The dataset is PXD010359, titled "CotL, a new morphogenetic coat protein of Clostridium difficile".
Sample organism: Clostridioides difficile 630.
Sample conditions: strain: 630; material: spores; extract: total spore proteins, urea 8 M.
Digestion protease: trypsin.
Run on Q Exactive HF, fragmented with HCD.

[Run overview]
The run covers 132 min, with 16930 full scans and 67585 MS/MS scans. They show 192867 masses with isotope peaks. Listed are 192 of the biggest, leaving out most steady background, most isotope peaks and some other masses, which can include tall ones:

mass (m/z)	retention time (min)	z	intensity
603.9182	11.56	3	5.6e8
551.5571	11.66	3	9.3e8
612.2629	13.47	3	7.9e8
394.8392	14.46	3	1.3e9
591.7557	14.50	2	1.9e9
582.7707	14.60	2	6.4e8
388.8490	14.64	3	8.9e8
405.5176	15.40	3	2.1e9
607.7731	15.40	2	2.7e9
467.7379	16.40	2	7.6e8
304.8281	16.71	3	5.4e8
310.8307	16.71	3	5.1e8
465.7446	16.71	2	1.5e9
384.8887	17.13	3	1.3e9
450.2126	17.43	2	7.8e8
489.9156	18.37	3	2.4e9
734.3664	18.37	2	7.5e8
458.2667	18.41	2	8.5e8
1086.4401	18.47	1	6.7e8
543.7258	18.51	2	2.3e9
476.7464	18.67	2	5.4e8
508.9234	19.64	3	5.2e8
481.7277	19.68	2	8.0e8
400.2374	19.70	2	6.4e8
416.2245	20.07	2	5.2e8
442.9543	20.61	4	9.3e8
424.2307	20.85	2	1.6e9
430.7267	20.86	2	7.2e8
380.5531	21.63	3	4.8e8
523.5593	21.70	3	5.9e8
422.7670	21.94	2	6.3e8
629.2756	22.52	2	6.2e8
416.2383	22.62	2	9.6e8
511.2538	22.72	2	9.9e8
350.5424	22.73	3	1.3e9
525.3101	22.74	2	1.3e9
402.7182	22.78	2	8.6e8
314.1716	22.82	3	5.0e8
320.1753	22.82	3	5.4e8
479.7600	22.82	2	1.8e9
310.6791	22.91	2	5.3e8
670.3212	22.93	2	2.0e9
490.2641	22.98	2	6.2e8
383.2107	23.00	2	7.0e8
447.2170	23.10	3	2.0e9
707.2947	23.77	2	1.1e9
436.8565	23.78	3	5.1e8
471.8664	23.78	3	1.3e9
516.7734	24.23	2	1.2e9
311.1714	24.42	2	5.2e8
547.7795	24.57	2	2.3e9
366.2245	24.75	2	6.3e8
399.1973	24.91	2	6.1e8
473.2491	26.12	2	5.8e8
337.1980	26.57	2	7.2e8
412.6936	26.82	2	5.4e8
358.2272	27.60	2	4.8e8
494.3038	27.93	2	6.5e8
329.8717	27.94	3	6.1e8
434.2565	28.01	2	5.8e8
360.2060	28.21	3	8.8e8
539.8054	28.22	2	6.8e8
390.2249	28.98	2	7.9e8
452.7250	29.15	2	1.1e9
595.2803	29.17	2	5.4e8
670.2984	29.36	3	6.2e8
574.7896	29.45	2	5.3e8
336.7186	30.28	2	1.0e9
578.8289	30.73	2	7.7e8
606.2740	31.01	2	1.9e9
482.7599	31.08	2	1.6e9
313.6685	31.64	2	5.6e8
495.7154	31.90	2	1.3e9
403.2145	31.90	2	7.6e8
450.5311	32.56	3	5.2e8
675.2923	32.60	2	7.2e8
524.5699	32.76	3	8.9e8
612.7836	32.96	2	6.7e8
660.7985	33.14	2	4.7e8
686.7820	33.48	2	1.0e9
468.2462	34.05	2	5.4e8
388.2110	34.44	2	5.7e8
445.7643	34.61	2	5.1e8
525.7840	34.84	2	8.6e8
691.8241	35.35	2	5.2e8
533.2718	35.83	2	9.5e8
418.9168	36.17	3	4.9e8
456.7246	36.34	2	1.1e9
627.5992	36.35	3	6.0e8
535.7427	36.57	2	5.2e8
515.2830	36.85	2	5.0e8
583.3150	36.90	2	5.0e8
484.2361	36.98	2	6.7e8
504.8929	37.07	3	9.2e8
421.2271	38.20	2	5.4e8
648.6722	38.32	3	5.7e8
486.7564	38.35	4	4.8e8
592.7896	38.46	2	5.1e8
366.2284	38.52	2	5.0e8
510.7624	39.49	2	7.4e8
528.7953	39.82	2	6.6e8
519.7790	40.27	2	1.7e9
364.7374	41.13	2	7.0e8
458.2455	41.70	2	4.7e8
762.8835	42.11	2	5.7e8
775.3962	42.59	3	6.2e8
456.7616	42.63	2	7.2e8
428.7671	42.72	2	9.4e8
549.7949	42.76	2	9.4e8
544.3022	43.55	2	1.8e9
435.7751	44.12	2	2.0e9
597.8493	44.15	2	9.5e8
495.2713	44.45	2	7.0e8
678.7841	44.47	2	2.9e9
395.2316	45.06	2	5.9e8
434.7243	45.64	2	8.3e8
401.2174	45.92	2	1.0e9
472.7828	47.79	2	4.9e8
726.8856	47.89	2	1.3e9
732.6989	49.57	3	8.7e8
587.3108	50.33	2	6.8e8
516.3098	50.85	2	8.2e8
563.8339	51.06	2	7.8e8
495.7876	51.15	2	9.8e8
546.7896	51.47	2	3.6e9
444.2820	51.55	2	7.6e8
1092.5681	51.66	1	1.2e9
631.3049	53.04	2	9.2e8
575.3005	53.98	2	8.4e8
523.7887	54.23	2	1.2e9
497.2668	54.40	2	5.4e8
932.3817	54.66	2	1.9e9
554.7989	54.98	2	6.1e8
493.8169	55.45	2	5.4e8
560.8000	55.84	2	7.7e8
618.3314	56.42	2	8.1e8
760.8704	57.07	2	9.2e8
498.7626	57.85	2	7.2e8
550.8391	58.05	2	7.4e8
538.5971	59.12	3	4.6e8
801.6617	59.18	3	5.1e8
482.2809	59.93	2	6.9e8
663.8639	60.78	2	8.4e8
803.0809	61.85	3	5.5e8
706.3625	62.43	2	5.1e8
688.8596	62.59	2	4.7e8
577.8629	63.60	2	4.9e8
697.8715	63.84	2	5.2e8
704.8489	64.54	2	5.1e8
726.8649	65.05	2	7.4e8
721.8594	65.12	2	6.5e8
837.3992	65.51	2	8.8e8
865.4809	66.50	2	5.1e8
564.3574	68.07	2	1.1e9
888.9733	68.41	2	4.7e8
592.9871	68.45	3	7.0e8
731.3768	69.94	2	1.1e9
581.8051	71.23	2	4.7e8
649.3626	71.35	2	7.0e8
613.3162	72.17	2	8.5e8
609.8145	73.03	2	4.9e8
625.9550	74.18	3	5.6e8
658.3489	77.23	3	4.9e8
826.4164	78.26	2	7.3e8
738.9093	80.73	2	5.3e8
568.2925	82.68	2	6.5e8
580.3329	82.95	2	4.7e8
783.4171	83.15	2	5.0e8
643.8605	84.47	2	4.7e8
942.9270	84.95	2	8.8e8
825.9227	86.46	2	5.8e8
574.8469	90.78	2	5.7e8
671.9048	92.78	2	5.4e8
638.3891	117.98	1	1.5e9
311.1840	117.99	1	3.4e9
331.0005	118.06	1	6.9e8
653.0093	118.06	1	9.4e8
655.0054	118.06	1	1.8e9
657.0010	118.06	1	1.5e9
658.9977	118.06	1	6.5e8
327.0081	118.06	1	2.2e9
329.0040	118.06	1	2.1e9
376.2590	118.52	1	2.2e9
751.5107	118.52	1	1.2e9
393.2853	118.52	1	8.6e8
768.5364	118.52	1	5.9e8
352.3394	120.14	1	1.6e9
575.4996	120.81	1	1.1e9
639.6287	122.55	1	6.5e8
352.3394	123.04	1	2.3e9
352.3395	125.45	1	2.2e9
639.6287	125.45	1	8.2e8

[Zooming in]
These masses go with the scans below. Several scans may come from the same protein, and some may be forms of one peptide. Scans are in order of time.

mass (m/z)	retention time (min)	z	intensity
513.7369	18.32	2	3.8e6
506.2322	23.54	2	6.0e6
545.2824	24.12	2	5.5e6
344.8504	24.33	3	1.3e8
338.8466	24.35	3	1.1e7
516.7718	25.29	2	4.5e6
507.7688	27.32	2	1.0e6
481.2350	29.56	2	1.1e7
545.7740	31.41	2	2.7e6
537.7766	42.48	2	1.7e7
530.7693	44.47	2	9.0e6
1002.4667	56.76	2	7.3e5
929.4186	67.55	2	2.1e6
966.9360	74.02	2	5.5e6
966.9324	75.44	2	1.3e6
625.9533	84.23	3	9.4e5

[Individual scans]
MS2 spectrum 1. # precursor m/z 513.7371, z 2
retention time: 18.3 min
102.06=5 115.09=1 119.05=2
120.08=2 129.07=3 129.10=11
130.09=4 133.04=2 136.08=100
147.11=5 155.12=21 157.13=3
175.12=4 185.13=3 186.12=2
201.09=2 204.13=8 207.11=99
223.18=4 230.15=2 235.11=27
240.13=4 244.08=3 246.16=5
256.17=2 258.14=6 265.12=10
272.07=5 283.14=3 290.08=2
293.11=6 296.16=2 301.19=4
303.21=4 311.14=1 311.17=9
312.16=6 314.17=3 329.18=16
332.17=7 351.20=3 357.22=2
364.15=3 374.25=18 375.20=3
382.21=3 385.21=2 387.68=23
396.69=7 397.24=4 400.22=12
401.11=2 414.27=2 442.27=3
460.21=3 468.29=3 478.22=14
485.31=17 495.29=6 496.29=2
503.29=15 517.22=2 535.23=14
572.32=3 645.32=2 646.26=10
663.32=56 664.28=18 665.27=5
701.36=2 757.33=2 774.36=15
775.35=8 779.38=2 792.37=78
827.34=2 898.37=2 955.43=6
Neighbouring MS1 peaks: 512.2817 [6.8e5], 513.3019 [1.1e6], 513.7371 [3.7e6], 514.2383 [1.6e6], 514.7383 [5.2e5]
Sequence: AYEC(+57.02)EARK, very high
Source protein: Uncharacterized protein (CD630_15810, Q186D6)
Ion assignments:
m/z 102.06: imm(E)
m/z 129.10: y1-H2O
m/z 130.09: y1-NH3
m/z 133.04: imm(C(cam))
m/z 136.08: imm(Y)
m/z 147.11: y1
m/z 201.09: int(EA)
m/z 207.11: a2
m/z 235.11: b2
m/z 265.12: int(YE-CO)
m/z 272.07: int(EC(+57.02)-H2O)
m/z 290.08: int(EC(+57.02))
m/z 293.11: int(YE)
m/z 303.21: y2
m/z 332.17: y5^2
m/z 357.22: y3-NH3
m/z 364.15: b3
m/z 374.25: y3
m/z 387.68: y6-H2O^2
m/z 396.69: y6^2
m/z 478.22: y7^2
m/z 503.29: y4
m/z 517.22: int(C(+57.02)EAR)
m/z 645.32: y5-H2O
m/z 663.32: y5
m/z 774.36: y6-H2O
m/z 792.37: y6
m/z 955.43: y7

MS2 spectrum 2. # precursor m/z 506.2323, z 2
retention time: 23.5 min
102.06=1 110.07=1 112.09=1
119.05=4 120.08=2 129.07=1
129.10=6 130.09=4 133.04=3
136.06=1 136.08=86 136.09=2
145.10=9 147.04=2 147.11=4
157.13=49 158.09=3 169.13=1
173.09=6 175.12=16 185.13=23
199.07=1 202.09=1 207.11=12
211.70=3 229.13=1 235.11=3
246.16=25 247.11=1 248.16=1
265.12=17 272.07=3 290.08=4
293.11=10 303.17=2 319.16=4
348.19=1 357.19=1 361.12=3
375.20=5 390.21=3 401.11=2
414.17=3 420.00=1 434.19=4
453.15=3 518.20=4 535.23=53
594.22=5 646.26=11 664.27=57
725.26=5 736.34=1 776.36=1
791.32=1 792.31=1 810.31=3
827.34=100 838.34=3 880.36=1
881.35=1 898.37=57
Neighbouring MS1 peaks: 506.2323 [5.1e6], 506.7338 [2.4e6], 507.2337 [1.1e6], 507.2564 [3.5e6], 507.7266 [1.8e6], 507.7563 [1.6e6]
Sequence: LAYEC(+57.02)EAR, very high
Source protein: Uncharacterized protein (CD630_15810, Q186D6)
Ion assignments:
m/z 102.06: imm(E)
m/z 112.09: imm(R-NH3)
m/z 133.04: imm(C(cam))
m/z 136.08: imm(Y)
m/z 157.13: a2
m/z 158.09: y1-NH3
m/z 175.12: y1
m/z 185.13: b2
m/z 207.11: int(AY-CO)
m/z 229.13: y2-NH3
m/z 235.11: int(AY)
m/z 246.16: y2
m/z 265.12: int(YE-CO)
m/z 272.07: int(EC(+57.02)-H2O)
m/z 290.08: int(EC(+57.02))
m/z 293.11: int(YE)
m/z 348.19: b3
m/z 357.19: y3-H2O
m/z 361.12: int(C(+57.02)EA)
m/z 375.20: y3
m/z 414.17: y6^2
m/z 518.20: y4-NH3
m/z 535.23: y4
m/z 646.26: y5-H2O
m/z 664.27: y5
m/z 810.31: y6-NH3
m/z 827.34: y6
m/z 880.36: y7-H2O
m/z 881.35: y7-NH3
m/z 898.37: y7

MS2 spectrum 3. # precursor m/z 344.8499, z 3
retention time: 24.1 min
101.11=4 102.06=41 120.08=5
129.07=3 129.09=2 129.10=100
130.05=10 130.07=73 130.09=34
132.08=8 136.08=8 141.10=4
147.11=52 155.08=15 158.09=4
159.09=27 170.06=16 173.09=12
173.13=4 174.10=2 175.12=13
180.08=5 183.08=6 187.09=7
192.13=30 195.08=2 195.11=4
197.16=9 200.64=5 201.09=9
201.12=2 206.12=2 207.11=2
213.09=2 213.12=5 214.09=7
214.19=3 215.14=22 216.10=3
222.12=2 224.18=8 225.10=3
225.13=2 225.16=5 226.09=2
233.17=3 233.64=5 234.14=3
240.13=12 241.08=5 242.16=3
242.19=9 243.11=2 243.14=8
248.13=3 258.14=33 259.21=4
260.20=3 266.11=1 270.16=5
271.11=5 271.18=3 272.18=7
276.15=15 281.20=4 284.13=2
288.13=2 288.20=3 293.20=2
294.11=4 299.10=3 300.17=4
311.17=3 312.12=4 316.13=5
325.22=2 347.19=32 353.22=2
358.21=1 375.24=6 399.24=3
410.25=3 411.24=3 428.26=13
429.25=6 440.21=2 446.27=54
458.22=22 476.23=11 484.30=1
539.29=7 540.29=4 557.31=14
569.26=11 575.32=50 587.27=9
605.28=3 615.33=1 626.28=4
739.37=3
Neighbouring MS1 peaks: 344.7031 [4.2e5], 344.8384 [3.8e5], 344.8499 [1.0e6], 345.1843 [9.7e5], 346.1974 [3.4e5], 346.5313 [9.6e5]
Sequence: KLWEEAEK, very high
Source protein: Uncharacterized protein (CD630_15810, Q186D6)
Ion assignments:
m/z 101.11: a1
m/z 102.06: imm(E)
m/z 129.10: y1-H2O
m/z 130.09: y1-NH3
m/z 147.11: y1
m/z 159.09: imm(W)
m/z 174.10: y3^2
m/z 206.12: b3-NH3^2
m/z 214.19: a2
m/z 224.18: b2-H2O
m/z 225.16: b2-NH3
m/z 242.19: b2
m/z 258.14: y2-H2O
m/z 276.15: y2
m/z 347.19: y3
m/z 410.25: b3-H2O
m/z 411.24: b3-NH3
m/z 428.26: b3
m/z 458.22: y4-H2O
m/z 476.23: y4
m/z 539.29: b4-H2O
m/z 557.31: b4
m/z 587.27: y5-H2O
m/z 605.28: y5
m/z 739.37: b6-H2O

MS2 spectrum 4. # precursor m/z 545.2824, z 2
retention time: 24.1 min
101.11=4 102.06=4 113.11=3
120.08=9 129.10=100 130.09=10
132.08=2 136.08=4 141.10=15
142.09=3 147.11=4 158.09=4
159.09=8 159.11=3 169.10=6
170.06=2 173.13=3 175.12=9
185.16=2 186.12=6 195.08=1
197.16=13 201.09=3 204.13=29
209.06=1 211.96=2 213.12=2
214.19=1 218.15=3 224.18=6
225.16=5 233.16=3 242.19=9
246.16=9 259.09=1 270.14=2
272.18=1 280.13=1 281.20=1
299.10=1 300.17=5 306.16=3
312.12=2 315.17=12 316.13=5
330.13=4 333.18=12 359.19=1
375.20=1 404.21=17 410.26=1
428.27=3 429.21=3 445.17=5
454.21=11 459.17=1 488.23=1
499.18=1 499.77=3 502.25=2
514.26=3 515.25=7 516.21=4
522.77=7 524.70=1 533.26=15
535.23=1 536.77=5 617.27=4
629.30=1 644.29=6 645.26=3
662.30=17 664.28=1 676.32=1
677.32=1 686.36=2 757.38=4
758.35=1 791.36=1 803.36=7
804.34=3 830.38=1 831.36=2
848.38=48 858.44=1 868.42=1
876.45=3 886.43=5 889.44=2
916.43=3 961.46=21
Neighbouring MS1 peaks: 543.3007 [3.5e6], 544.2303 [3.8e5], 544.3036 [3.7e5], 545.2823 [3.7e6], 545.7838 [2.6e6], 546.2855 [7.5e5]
Relative to scan 3, this peptide measures about 57.02 Da heavier. Recurring here: that scan's b2 and b3. Moved by the same mass: scan 3's y1 to 204.13, y2 to 333.18, y3 to 404.21, y4 to 533.26, y5 to 662.30.
Sequence: KLWEEAEK(+57.02), moderate
Source protein: Uncharacterized protein (CD630_15810, Q186D6), if the peptide is right
Ion assignments:
m/z 101.11: a1
m/z 102.06: imm(E)
m/z 159.09: imm(W)
m/z 186.12: y1-H2O
m/z 201.09: int(EA)
m/z 204.13: y1
m/z 214.19: a2
m/z 224.18: b2-H2O
m/z 225.16: b2-NH3
m/z 242.19: b2
m/z 259.09: int(EE)
m/z 272.18: int(LW-CO)
m/z 300.17: int(LW)
m/z 312.12: int(EEA-H2O)
m/z 315.17: y2-H2O
m/z 316.13: int(WE)
m/z 330.13: int(EEA)
m/z 333.18: y2
m/z 404.21: y3
m/z 410.26: b3-H2O
m/z 428.27: b3
m/z 429.21: int(LWE)
m/z 445.17: int(WEE)
m/z 459.17: int(EEAE)
m/z 515.25: y4-H2O
m/z 516.21: int(WEEA)
m/z 533.26: y4
m/z 536.77: parent-NH3^2
m/z 644.29: y5-H2O
m/z 662.30: y5
m/z 686.36: b5
m/z 757.38: b6
m/z 831.36: y6-NH3
m/z 848.38: y6
m/z 858.44: a7
m/z 868.42: b7-H2O
m/z 886.43: b7
m/z 961.46: y7

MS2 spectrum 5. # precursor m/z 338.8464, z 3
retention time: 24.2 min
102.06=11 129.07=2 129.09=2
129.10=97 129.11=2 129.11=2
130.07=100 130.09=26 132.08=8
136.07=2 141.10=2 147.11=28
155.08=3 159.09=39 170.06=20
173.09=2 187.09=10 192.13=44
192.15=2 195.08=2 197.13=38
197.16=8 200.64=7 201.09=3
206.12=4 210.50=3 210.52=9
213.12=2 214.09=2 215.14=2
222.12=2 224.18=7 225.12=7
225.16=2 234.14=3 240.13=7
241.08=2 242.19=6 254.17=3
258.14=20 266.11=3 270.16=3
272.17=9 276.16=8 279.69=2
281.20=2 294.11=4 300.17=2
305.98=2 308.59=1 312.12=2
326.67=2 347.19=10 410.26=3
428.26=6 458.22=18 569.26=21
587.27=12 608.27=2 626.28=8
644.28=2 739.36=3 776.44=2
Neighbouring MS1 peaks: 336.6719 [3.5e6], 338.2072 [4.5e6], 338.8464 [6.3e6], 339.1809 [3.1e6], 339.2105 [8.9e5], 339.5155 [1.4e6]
Relative to scan 3, the neutral mass is about 18.01 Da lighter. Shared peaks include scan 3's b2, b3, y1, y2 and y3. Moved by the same mass: scan 3's y4 to 458.22, y5 to 587.27.
Sequence: KLWEE(-18.01)AEK, moderate; KLWE(-18.01)EAEK, very low
Source protein: Uncharacterized protein (CD630_15810, Q186D6)
Ion assignments (best match):
m/z 102.06: imm(E)
m/z 129.10: y1-H2O
m/z 130.09: y1-NH3
m/z 147.11: y1
m/z 159.09: imm(W)
m/z 206.12: b3-NH3^2
m/z 224.18: b2-H2O
m/z 225.16: b2-NH3
m/z 242.19: b2
m/z 258.14: y2-H2O
m/z 276.16: y2
m/z 294.11: int(EE(-18.01)A-H2O)
m/z 312.12: int(EE(-18.01)A)
m/z 347.19: y3
m/z 410.26: b3-H2O
m/z 428.26: b3
m/z 458.22: y4
m/z 569.26: y5-H2O
m/z 587.27: y5

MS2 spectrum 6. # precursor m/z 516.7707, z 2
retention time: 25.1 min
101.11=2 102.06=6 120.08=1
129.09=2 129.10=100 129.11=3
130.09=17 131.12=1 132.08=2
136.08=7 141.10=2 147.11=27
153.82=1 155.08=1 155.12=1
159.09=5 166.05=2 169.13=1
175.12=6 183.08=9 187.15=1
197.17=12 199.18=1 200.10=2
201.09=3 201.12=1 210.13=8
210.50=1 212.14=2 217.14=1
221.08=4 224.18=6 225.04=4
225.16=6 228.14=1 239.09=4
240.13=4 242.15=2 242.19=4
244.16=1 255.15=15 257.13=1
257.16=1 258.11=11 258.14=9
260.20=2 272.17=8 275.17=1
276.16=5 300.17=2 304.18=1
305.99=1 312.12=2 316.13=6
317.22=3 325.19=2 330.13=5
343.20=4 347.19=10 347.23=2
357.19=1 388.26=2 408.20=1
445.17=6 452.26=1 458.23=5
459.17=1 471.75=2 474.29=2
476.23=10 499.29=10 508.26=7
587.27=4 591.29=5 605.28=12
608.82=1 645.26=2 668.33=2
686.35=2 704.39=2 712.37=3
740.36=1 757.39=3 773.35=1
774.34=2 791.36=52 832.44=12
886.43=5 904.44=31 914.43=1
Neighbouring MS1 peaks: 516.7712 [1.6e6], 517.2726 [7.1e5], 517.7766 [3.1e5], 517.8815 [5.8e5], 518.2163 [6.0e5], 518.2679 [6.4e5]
The same neutral mass as scan 3, at another charge. Recurring here: scan 3's b2, y1, y2, y3, y4 and y5.
Sequence: KLWEEAEK, very high
Source protein: Uncharacterized protein (CD630_15810, Q186D6)
Ion assignments:
m/z 101.11: a1
m/z 102.06: imm(E)
m/z 129.10: y1-H2O
m/z 130.09: y1-NH3
m/z 147.11: y1
m/z 159.09: imm(W)
m/z 183.08: int(EA-H2O)
m/z 201.09: int(EA)
m/z 224.18: b2-H2O
m/z 225.16: b2-NH3
m/z 242.19: b2
m/z 258.14: y2-H2O
m/z 276.16: y2
m/z 300.17: int(LW)
m/z 312.12: int(EEA-H2O)
m/z 316.13: int(WE)
m/z 330.13: int(EEA)
m/z 347.19: y3
m/z 445.17: int(WEE)
m/z 458.23: y4-H2O
m/z 459.17: int(EEAE)
m/z 476.23: y4
m/z 508.26: parent-NH3^2
m/z 587.27: y5-H2O
m/z 605.28: y5
m/z 686.35: b5
m/z 740.36: b6-NH3
m/z 757.39: b6
m/z 773.35: y6-H2O
m/z 791.36: y6
m/z 886.43: b7
m/z 904.44: y7

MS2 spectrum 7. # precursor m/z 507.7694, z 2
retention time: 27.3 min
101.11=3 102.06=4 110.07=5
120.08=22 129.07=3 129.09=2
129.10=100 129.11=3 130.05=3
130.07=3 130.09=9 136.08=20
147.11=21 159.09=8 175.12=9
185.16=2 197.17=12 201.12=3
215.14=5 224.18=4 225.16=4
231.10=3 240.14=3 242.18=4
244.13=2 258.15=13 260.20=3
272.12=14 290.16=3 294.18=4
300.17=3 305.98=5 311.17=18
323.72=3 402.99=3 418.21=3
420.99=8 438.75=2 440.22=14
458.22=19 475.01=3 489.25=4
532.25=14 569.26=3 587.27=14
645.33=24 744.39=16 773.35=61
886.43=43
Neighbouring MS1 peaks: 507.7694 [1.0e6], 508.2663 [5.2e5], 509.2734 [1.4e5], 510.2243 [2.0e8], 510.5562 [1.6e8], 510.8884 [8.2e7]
Relative to scan 6, the neutral mass is about 18.00 Da lighter. Shared peaks include scan 6's b2 and y1. Moved by the same mass: that scan's y2 to 258.15, y4 to 458.22, y5 to 587.27, y6 to 773.35, y7 to 886.43.
Sequence: KLWEEAE(-18.01)K, high
Source protein: Uncharacterized protein (CD630_15810, Q186D6)
Ion assignments:
m/z 101.11: a1
m/z 102.06: imm(E)
m/z 129.10: y1-H2O
m/z 130.09: y1-NH3
m/z 147.11: y1
m/z 159.09: imm(W)
m/z 224.18: b2-H2O
m/z 225.16: b2-NH3
m/z 240.14: y2-H2O
m/z 242.18: b2
m/z 258.15: y2
m/z 300.17: int(LW)
m/z 311.17: y3-H2O
m/z 440.22: y4-H2O
m/z 458.22: y4
m/z 587.27: y5
m/z 773.35: y6
m/z 886.43: y7

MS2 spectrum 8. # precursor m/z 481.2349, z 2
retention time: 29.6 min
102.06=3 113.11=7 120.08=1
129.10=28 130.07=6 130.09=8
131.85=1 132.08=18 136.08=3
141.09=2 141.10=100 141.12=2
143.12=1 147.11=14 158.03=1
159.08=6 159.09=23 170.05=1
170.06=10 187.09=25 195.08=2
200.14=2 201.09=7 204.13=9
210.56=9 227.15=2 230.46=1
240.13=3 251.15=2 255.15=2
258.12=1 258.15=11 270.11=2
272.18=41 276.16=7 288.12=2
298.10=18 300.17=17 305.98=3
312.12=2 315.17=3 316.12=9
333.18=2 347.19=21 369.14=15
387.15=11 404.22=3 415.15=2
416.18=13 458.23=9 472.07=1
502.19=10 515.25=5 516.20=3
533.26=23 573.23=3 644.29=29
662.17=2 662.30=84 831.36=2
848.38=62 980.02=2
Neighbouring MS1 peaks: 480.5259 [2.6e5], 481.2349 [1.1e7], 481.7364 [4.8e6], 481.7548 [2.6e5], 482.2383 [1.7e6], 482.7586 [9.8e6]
Compared with scan 6, this peptide measures about 71.07 Da lighter. The peaks in common include scan 6's y1, y2 and y3.
Sequence: LWEE(+57.02)AEK, moderate; LWEEAE(+57.02)K, very low
Source protein: Uncharacterized protein (CD630_15810, Q186D6), if the peptide is right
Ion assignments (best match):
m/z 102.06: imm(E)
m/z 129.10: y1-H2O
m/z 130.09: y1-NH3
m/z 147.11: y1
m/z 159.09: imm(W)
m/z 201.09: int(AE)
m/z 258.15: y2-H2O
m/z 272.18: a2
m/z 276.16: y2
m/z 288.12: int(EE(+57.02)-CO)
m/z 298.10: int(EE(+57.02)-H2O)
m/z 300.17: b2
m/z 316.12: int(EE(+57.02))
m/z 347.19: y3
m/z 369.14: int(EE(+57.02)A-H2O)
m/z 387.15: int(EE(+57.02)A)
m/z 416.18: y6-NH3^2
m/z 502.19: int(WEE(+57.02))
m/z 515.25: y4-H2O
m/z 516.20: int(EE(+57.02)AE)
m/z 533.26: y4
m/z 573.23: int(WEE(+57.02)A)
m/z 644.29: y5-H2O
m/z 662.30: y5
m/z 848.38: y6

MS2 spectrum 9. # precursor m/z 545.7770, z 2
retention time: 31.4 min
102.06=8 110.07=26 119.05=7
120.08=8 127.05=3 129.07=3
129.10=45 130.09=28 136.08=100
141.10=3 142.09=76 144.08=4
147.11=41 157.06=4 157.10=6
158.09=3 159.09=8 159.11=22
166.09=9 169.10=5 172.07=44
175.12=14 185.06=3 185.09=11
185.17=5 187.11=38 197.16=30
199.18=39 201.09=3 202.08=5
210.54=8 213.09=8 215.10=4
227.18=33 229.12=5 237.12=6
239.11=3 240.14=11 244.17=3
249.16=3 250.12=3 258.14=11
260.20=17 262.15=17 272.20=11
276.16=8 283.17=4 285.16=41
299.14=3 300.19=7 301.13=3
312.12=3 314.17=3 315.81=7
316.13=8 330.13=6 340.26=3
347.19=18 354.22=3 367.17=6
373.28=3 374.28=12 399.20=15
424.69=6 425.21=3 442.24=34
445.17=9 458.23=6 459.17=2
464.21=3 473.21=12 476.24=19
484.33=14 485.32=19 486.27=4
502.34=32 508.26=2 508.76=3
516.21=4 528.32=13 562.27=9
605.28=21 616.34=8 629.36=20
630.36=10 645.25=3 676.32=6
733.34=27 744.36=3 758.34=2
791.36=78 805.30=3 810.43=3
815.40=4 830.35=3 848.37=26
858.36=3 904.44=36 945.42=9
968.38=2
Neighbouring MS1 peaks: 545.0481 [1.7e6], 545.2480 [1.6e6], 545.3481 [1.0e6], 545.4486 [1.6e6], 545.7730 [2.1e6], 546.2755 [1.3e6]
Against scan 3, this peptide measures about 58.01 Da heavier. The peaks in common include that scan's y1, y2, y3, y4 and y5. Moved by the same mass: that scan's b2 to 300.19, b3 to 486.27.
Sequence: K(+58.01)LWEEAEK, moderate
Source protein: Uncharacterized protein (CD630_15810, Q186D6), if the peptide is right
Ion assignments:
m/z 102.06: imm(E)
m/z 129.10: y1-H2O
m/z 130.09: y1-NH3
m/z 147.11: y1
m/z 159.09: imm(W)
m/z 159.11: a1
m/z 258.14: y2-H2O
m/z 272.20: a2
m/z 276.16: y2
m/z 283.17: b2-NH3
m/z 300.19: b2
m/z 312.12: int(EEA-H2O)
m/z 330.13: int(EEA)
m/z 347.19: y3
m/z 445.17: int(WEE)
m/z 458.23: y4-H2O
m/z 459.17: int(EEAE)
m/z 464.21: b7-NH3^2
m/z 476.24: y4
m/z 486.27: b3
m/z 516.21: int(WEEA)
m/z 605.28: y5
m/z 744.36: b5
m/z 791.36: y6
m/z 815.40: b6
m/z 904.44: y7

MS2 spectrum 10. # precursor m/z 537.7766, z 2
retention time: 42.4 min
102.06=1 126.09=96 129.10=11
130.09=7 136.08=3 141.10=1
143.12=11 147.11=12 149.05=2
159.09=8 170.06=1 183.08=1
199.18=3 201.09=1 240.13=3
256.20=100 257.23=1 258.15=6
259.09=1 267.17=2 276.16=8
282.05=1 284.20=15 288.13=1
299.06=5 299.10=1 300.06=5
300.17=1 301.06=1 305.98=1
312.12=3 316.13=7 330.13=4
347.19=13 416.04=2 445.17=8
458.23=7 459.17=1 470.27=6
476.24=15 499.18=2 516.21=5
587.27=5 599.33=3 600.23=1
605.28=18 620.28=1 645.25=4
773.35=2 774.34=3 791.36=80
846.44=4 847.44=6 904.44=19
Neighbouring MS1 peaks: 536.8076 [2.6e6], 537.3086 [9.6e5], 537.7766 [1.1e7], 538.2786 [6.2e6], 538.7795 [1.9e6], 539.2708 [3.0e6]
Against scan 3, this peptide measures about 42.01 Da heavier. Recurring here: that scan's y1, y2, y3, y4 and y5. Shifted by that mass: that scan's b2 to 284.20, b3 to 470.27.
Sequence: K(+42.01)LWEEAEK, low; (+42.01)-KLWEEAEK, very low
Source protein: Uncharacterized protein (CD630_15810, Q186D6)
Ion assignments (best match):
m/z 102.06: imm(E)
m/z 126.09: imm(K(ac)-NH3)
m/z 129.10: y1-H2O
m/z 130.09: y1-NH3
m/z 143.12: a1
m/z 147.11: y1
m/z 159.09: imm(W)
m/z 183.08: int(EA-H2O)
m/z 201.09: int(EA)
m/z 256.20: a2
m/z 258.15: y2-H2O
m/z 259.09: int(EE)
m/z 267.17: b2-NH3
m/z 276.16: y2
m/z 284.20: b2
m/z 288.13: int(WE-CO)
m/z 300.17: int(LW)
m/z 312.12: int(EEA-H2O)
m/z 316.13: int(WE)
m/z 330.13: int(EEA)
m/z 347.19: y3
m/z 445.17: int(WEE)
m/z 458.23: y4-H2O
m/z 459.17: int(EEAE)
m/z 470.27: b3
m/z 476.24: y4
m/z 516.21: int(WEEA)
m/z 587.27: y5-H2O
m/z 605.28: y5
m/z 773.35: y6-H2O
m/z 774.34: y6-NH3
m/z 791.36: y6
m/z 904.44: y7

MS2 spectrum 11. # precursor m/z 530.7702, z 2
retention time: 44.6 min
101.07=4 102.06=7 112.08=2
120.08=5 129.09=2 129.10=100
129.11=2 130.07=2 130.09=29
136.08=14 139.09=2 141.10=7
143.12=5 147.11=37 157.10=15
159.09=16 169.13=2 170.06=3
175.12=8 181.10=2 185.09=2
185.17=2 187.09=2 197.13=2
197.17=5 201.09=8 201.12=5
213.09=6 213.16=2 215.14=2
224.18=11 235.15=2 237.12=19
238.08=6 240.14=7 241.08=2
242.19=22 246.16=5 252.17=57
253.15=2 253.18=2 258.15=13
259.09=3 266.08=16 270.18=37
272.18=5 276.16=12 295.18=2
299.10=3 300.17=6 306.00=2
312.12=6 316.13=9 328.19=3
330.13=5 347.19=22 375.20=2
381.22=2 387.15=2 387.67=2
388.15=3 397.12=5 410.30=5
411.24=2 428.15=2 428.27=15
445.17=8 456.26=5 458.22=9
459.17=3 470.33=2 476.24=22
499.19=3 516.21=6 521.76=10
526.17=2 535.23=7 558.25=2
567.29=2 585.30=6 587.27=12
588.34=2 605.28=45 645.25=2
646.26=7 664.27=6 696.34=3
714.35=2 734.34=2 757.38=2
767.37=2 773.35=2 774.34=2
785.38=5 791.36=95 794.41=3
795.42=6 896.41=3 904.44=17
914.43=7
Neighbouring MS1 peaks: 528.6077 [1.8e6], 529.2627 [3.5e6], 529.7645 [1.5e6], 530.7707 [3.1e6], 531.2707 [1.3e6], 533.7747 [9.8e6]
Against scan 3, this peptide measures about 28.00 Da heavier. Recurring here: scan 3's y1, y2, y3, y4 and y5. Moved by the same mass: that scan's b2 to 270.18, b3 to 456.26, b4 to 585.30.
Sequence: (+27.99)-KLWEEAEK, high
Source protein: Uncharacterized protein (CD630_15810, Q186D6)
Ion assignments:
m/z 102.06: imm(E)
m/z 129.10: a1
m/z 130.09: y1-NH3
m/z 147.11: y1
m/z 157.10: b1
m/z 159.09: imm(W)
m/z 201.09: int(EA)
m/z 241.08: int(EE-H2O)
m/z 242.19: a2
m/z 252.17: b2-H2O
m/z 253.15: b2-NH3
m/z 258.15: y2-H2O
m/z 259.09: int(EE)
m/z 270.18: b2
m/z 272.18: int(LW-CO)
m/z 276.16: y2
m/z 300.17: int(LW)
m/z 312.12: int(EEA-H2O)
m/z 316.13: int(WE)
m/z 330.13: int(EEA)
m/z 347.19: y3
m/z 387.67: y6-NH3^2
m/z 428.27: a3
m/z 445.17: int(WEE)
m/z 456.26: b3
m/z 458.22: y4-H2O
m/z 459.17: int(EEAE)
m/z 476.24: y4
m/z 516.21: int(WEEA)
m/z 521.76: parent-H2O^2
m/z 567.29: b4-H2O
m/z 585.30: b4
m/z 587.27: y5-H2O
m/z 605.28: y5
m/z 696.34: b5-H2O
m/z 714.35: b5
m/z 757.38: a6
m/z 773.35: y6-H2O
m/z 774.34: y6-NH3
m/z 785.38: b6
m/z 791.36: y6
m/z 896.41: b7-H2O
m/z 904.44: y7
m/z 914.43: b7

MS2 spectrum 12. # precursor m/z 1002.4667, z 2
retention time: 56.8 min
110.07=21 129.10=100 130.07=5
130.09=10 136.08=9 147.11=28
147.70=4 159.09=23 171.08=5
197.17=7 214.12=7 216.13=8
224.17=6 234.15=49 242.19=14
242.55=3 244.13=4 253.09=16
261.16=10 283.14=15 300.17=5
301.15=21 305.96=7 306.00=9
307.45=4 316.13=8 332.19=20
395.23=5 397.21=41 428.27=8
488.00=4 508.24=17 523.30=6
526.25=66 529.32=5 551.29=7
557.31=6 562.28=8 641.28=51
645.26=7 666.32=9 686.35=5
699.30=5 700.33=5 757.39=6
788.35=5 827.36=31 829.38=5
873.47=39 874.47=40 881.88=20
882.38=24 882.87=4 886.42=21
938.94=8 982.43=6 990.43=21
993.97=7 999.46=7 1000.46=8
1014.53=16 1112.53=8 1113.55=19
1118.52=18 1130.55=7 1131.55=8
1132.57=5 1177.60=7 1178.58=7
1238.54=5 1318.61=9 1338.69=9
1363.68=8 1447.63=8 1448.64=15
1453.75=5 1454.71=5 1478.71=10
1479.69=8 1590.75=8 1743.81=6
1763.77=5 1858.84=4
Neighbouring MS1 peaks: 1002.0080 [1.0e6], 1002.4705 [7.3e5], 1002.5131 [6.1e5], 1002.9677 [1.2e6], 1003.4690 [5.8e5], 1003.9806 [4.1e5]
Compared with scan 3, the neutral mass is about 971.39 Da heavier. Shared peaks include scan 3's b2, b3, b4 and y1. Shifted by that mass: that scan's y3 to 1318.61 (y10 here), y4 to 1447.63 (y11 here).
Sequence: KLWEEAEKYWDEYSK, high
Source protein: Uncharacterized protein (CD630_15810, Q186D6)
Ion assignments:
m/z 129.10: y1-H2O
m/z 130.09: y1-NH3
m/z 136.08: imm(Y)
m/z 147.11: y1
m/z 159.09: imm(W)
m/z 216.13: y2-H2O
m/z 224.17: b2-H2O
m/z 234.15: y2
m/z 242.19: b2
m/z 300.17: int(LW)
m/z 316.13: int(WE)
m/z 397.21: y3
m/z 428.27: b3
m/z 508.24: y4-H2O
m/z 526.25: y4
m/z 529.32: a4
m/z 557.31: b4
m/z 641.28: y5
m/z 686.35: b5
m/z 757.39: b6
m/z 827.36: y6
m/z 881.88: y13^2
m/z 882.38: y13^2 iso1
m/z 886.42: b7
m/z 990.43: y7
m/z 993.97: parent-NH3^2
m/z 1014.53: b8
m/z 1118.52: y8
m/z 1177.60: b9
m/z 1318.61: y10
m/z 1363.68: b10
m/z 1447.63: y11
m/z 1478.71: b11
m/z 1858.84: y14-NH3

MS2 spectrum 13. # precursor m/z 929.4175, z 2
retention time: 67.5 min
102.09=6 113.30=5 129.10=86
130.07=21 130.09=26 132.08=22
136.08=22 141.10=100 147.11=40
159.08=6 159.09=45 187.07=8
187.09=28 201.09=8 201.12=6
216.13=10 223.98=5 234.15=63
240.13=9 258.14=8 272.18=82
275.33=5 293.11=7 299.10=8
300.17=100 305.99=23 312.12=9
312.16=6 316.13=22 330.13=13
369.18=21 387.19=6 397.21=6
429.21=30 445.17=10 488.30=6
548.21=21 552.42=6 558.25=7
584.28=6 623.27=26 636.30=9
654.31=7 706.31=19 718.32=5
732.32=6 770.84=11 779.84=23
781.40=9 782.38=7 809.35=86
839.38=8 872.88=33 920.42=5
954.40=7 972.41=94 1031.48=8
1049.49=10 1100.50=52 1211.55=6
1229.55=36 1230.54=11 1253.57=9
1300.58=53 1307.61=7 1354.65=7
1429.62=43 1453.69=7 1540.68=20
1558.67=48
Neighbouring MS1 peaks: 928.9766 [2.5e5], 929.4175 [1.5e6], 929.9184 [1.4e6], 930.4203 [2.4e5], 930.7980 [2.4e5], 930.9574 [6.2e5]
Relative to scan 12, the neutral mass is about 146.10 Da lighter. Recurring here: scan 12's y1, y2 and y3. Moved by the same mass: that scan's y8 to 972.41 (y7 here).
Sequence: LWEEAEKYWD(-18.01)EYSK, moderate; LWEEAEKYWDE(-18.01)YSK, very low
Source protein: Uncharacterized protein (CD630_15810, Q186D6)
Ion assignments (best match):
m/z 129.10: y1-H2O
m/z 130.09: y1-NH3
m/z 136.08: imm(Y)
m/z 147.11: y1
m/z 159.09: imm(W)
m/z 201.09: int(EA)
m/z 216.13: y2-H2O
m/z 234.15: y2
m/z 240.13: int(EK-H2O)
m/z 258.14: int(EK)
m/z 272.18: a2
m/z 293.11: int(EY)
m/z 300.17: b2
m/z 312.12: int(EEA-H2O)
m/z 316.13: int(WE)
m/z 330.13: int(EEA)
m/z 397.21: y3
m/z 429.21: b3
m/z 445.17: int(WEE)
m/z 558.25: b4
m/z 623.27: y5
m/z 706.31: y11-H2O^2
m/z 770.84: y12-H2O^2
m/z 779.84: y12^2
m/z 809.35: y6
m/z 872.88: y13^2
m/z 920.42: parent-H2O^2
m/z 954.40: y7-H2O
m/z 972.41: y7
m/z 1031.48: b8-H2O
m/z 1049.49: b8
m/z 1100.50: y8
m/z 1229.55: y9
m/z 1300.58: y10
m/z 1429.62: y11
m/z 1540.68: y12-H2O
m/z 1558.67: y12

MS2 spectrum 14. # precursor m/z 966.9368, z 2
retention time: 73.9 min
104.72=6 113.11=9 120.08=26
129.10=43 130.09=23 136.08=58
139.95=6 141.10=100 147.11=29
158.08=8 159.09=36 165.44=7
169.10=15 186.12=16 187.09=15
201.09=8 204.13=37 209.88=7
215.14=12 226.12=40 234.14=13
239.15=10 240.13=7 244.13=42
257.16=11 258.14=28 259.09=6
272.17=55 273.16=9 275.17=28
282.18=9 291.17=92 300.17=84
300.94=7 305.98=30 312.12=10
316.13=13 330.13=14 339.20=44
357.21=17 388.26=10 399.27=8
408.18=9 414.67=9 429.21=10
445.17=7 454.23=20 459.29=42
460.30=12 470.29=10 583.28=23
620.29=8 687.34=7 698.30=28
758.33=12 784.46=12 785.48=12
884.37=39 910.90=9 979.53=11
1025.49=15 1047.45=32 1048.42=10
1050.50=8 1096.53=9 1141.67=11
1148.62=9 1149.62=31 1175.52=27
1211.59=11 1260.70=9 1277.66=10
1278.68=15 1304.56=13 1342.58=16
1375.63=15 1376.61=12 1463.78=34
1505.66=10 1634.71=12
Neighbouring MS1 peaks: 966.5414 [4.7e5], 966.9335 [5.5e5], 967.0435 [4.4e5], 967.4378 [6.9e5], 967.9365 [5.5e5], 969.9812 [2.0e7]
Sequence: LWEEAEKYWDEYSK(+57.02), low
Source protein: Uncharacterized protein (CD630_15810, Q186D6), if the peptide is right
Ion assignments:
m/z 136.08: imm(Y)
m/z 159.09: imm(W)
m/z 186.12: y1-H2O
m/z 204.13: y1
m/z 272.17: a2
m/z 273.16: y2-H2O
m/z 291.17: y2
m/z 300.17: b2
m/z 312.12: int(EEA-H2O)
m/z 330.13: int(EEA)
m/z 429.21: b3
m/z 445.17: int(WEE)
m/z 454.23: y3
m/z 583.28: y4
m/z 698.30: y5
m/z 758.33: b6
m/z 884.37: y6
m/z 1047.45: y7
m/z 1175.52: y8
m/z 1304.56: y9
m/z 1375.63: y10

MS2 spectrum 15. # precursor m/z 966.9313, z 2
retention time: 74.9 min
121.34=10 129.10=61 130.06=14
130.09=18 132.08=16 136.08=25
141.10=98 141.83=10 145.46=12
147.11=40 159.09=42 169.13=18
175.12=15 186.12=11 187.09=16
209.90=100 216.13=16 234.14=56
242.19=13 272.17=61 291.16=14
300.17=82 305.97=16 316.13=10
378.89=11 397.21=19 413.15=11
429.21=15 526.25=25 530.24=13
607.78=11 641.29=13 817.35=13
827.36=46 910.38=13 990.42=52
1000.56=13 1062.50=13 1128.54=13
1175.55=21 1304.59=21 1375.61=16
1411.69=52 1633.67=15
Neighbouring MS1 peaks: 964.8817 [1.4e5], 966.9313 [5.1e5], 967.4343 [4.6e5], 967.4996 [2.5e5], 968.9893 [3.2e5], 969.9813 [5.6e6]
Compared with scan 12, this peptide measures about 71.07 Da lighter. Recurring here: that scan's y1, y2, y3, y4, y5, y6 and y7.
Sequence: LWEEAEK(+57.02)YWDEYSK, moderate
Source protein: Uncharacterized protein (CD630_15810, Q186D6), if the peptide is right
Ion assignments:
m/z 129.10: y1-H2O
m/z 130.09: y1-NH3
m/z 136.08: imm(Y)
m/z 147.11: y1
m/z 159.09: imm(W)
m/z 216.13: y2-H2O
m/z 234.14: y2
m/z 272.17: a2
m/z 300.17: b2
m/z 316.13: int(WE)
m/z 397.21: y3
m/z 429.21: b3
m/z 526.25: y4
m/z 641.29: y5
m/z 817.35: y12^2
m/z 827.36: y6
m/z 990.42: y7
m/z 1175.55: y8
m/z 1304.59: y9
m/z 1375.61: y10
m/z 1633.67: y12

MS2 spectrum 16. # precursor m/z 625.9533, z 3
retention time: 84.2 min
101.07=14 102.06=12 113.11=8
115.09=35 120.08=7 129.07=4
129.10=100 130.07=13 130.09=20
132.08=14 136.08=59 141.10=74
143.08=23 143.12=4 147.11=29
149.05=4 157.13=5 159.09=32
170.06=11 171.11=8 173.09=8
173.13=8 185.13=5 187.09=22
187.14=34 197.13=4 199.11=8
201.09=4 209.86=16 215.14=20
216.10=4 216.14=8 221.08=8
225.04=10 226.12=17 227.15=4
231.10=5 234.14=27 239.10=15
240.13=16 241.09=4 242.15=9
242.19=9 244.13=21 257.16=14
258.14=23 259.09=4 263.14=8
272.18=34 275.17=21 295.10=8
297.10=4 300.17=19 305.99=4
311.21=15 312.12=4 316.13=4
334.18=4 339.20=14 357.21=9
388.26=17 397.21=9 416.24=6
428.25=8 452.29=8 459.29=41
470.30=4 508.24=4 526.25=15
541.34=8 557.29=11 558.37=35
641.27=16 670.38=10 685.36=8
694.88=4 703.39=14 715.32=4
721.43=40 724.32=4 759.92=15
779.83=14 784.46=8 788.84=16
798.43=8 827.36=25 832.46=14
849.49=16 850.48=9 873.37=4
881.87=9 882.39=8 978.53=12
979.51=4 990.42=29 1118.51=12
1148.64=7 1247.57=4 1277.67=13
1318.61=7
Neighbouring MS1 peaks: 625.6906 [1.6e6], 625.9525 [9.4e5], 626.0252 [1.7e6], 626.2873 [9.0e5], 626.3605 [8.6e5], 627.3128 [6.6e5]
Against scan 12, the neutral mass is about 128.08 Da lighter. Recurring here: scan 12's y3, y4, y5, y6, y7, y8, y10 and y13^2.
Sequence: LWEEAEKYWDEYSK, very high
Source protein: Uncharacterized protein (CD630_15810, Q186D6)
Ion assignments:
m/z 102.06: imm(E)
m/z 129.10: y1-H2O
m/z 130.09: y1-NH3
m/z 136.08: imm(Y)
m/z 147.11: y1
m/z 159.09: imm(W)
m/z 199.11: y3^2
m/z 216.14: y2-H2O
m/z 234.14: y2
m/z 272.18: a2
m/z 300.17: b2
m/z 397.21: y3
m/z 508.24: y4-H2O
m/z 526.25: y4
m/z 641.27: y5
m/z 715.32: y11-H2O^2
m/z 724.32: y11^2
m/z 779.83: y12-H2O^2
m/z 788.84: y12^2
m/z 827.36: y6
m/z 873.37: y13-NH3^2
m/z 881.87: y13^2
m/z 990.42: y7
m/z 1118.51: y8
m/z 1247.57: y9
m/z 1318.61: y10

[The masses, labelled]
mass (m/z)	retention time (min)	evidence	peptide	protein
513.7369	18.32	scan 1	AYEC(+57.02)EARK	Uncharacterized protein (Q186D6)
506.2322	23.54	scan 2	LAYEC(+57.02)EAR	Uncharacterized protein (Q186D6)
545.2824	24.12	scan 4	KLWEEAEK(+57.02) (uncertain)	Uncharacterized protein (Q186D6), if the peptide is right
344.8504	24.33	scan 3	KLWEEAEK	Uncharacterized protein (Q186D6)
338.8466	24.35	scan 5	KLWEE(-18.01)AEK (site uncertain)	Uncharacterized protein (Q186D6)
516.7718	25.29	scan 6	KLWEEAEK	Uncharacterized protein (Q186D6)
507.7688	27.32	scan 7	KLWEEAE(-18.01)K	Uncharacterized protein (Q186D6)
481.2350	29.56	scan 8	LWEE(+57.02)AEK (uncertain)	Uncharacterized protein (Q186D6), if the peptide is right
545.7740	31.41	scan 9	K(+58.01)LWEEAEK (uncertain)	Uncharacterized protein (Q186D6), if the peptide is right
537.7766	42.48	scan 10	K(+42.01)LWEEAEK (site uncertain)	Uncharacterized protein (Q186D6)
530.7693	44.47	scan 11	(+27.99)-KLWEEAEK	Uncharacterized protein (Q186D6)
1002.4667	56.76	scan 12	KLWEEAEKYWDEYSK	Uncharacterized protein (Q186D6)
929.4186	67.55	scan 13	LWEEAEKYWD(-18.01)EYSK (site uncertain)	Uncharacterized protein (Q186D6)
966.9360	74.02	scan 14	LWEEAEKYWDEYSK(+57.02) (only a guess)	Uncharacterized protein (Q186D6), if the peptide is right
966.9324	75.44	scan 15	LWEEAEK(+57.02)YWDEYSK (uncertain)	Uncharacterized protein (Q186D6), if the peptide is right
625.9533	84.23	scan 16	LWEEAEKYWDEYSK	Uncharacterized protein (Q186D6)

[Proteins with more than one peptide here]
- Scans 1, 2, 3, 5, 6, 7, 10, 11, 12, 13 and 16: 5 peptides of Uncharacterized protein (CD630_15810, Q186D6). These scans cover residues 87-109 of its 160 residues. Scans 4, 8, 9, 14 and 15 may belong here too.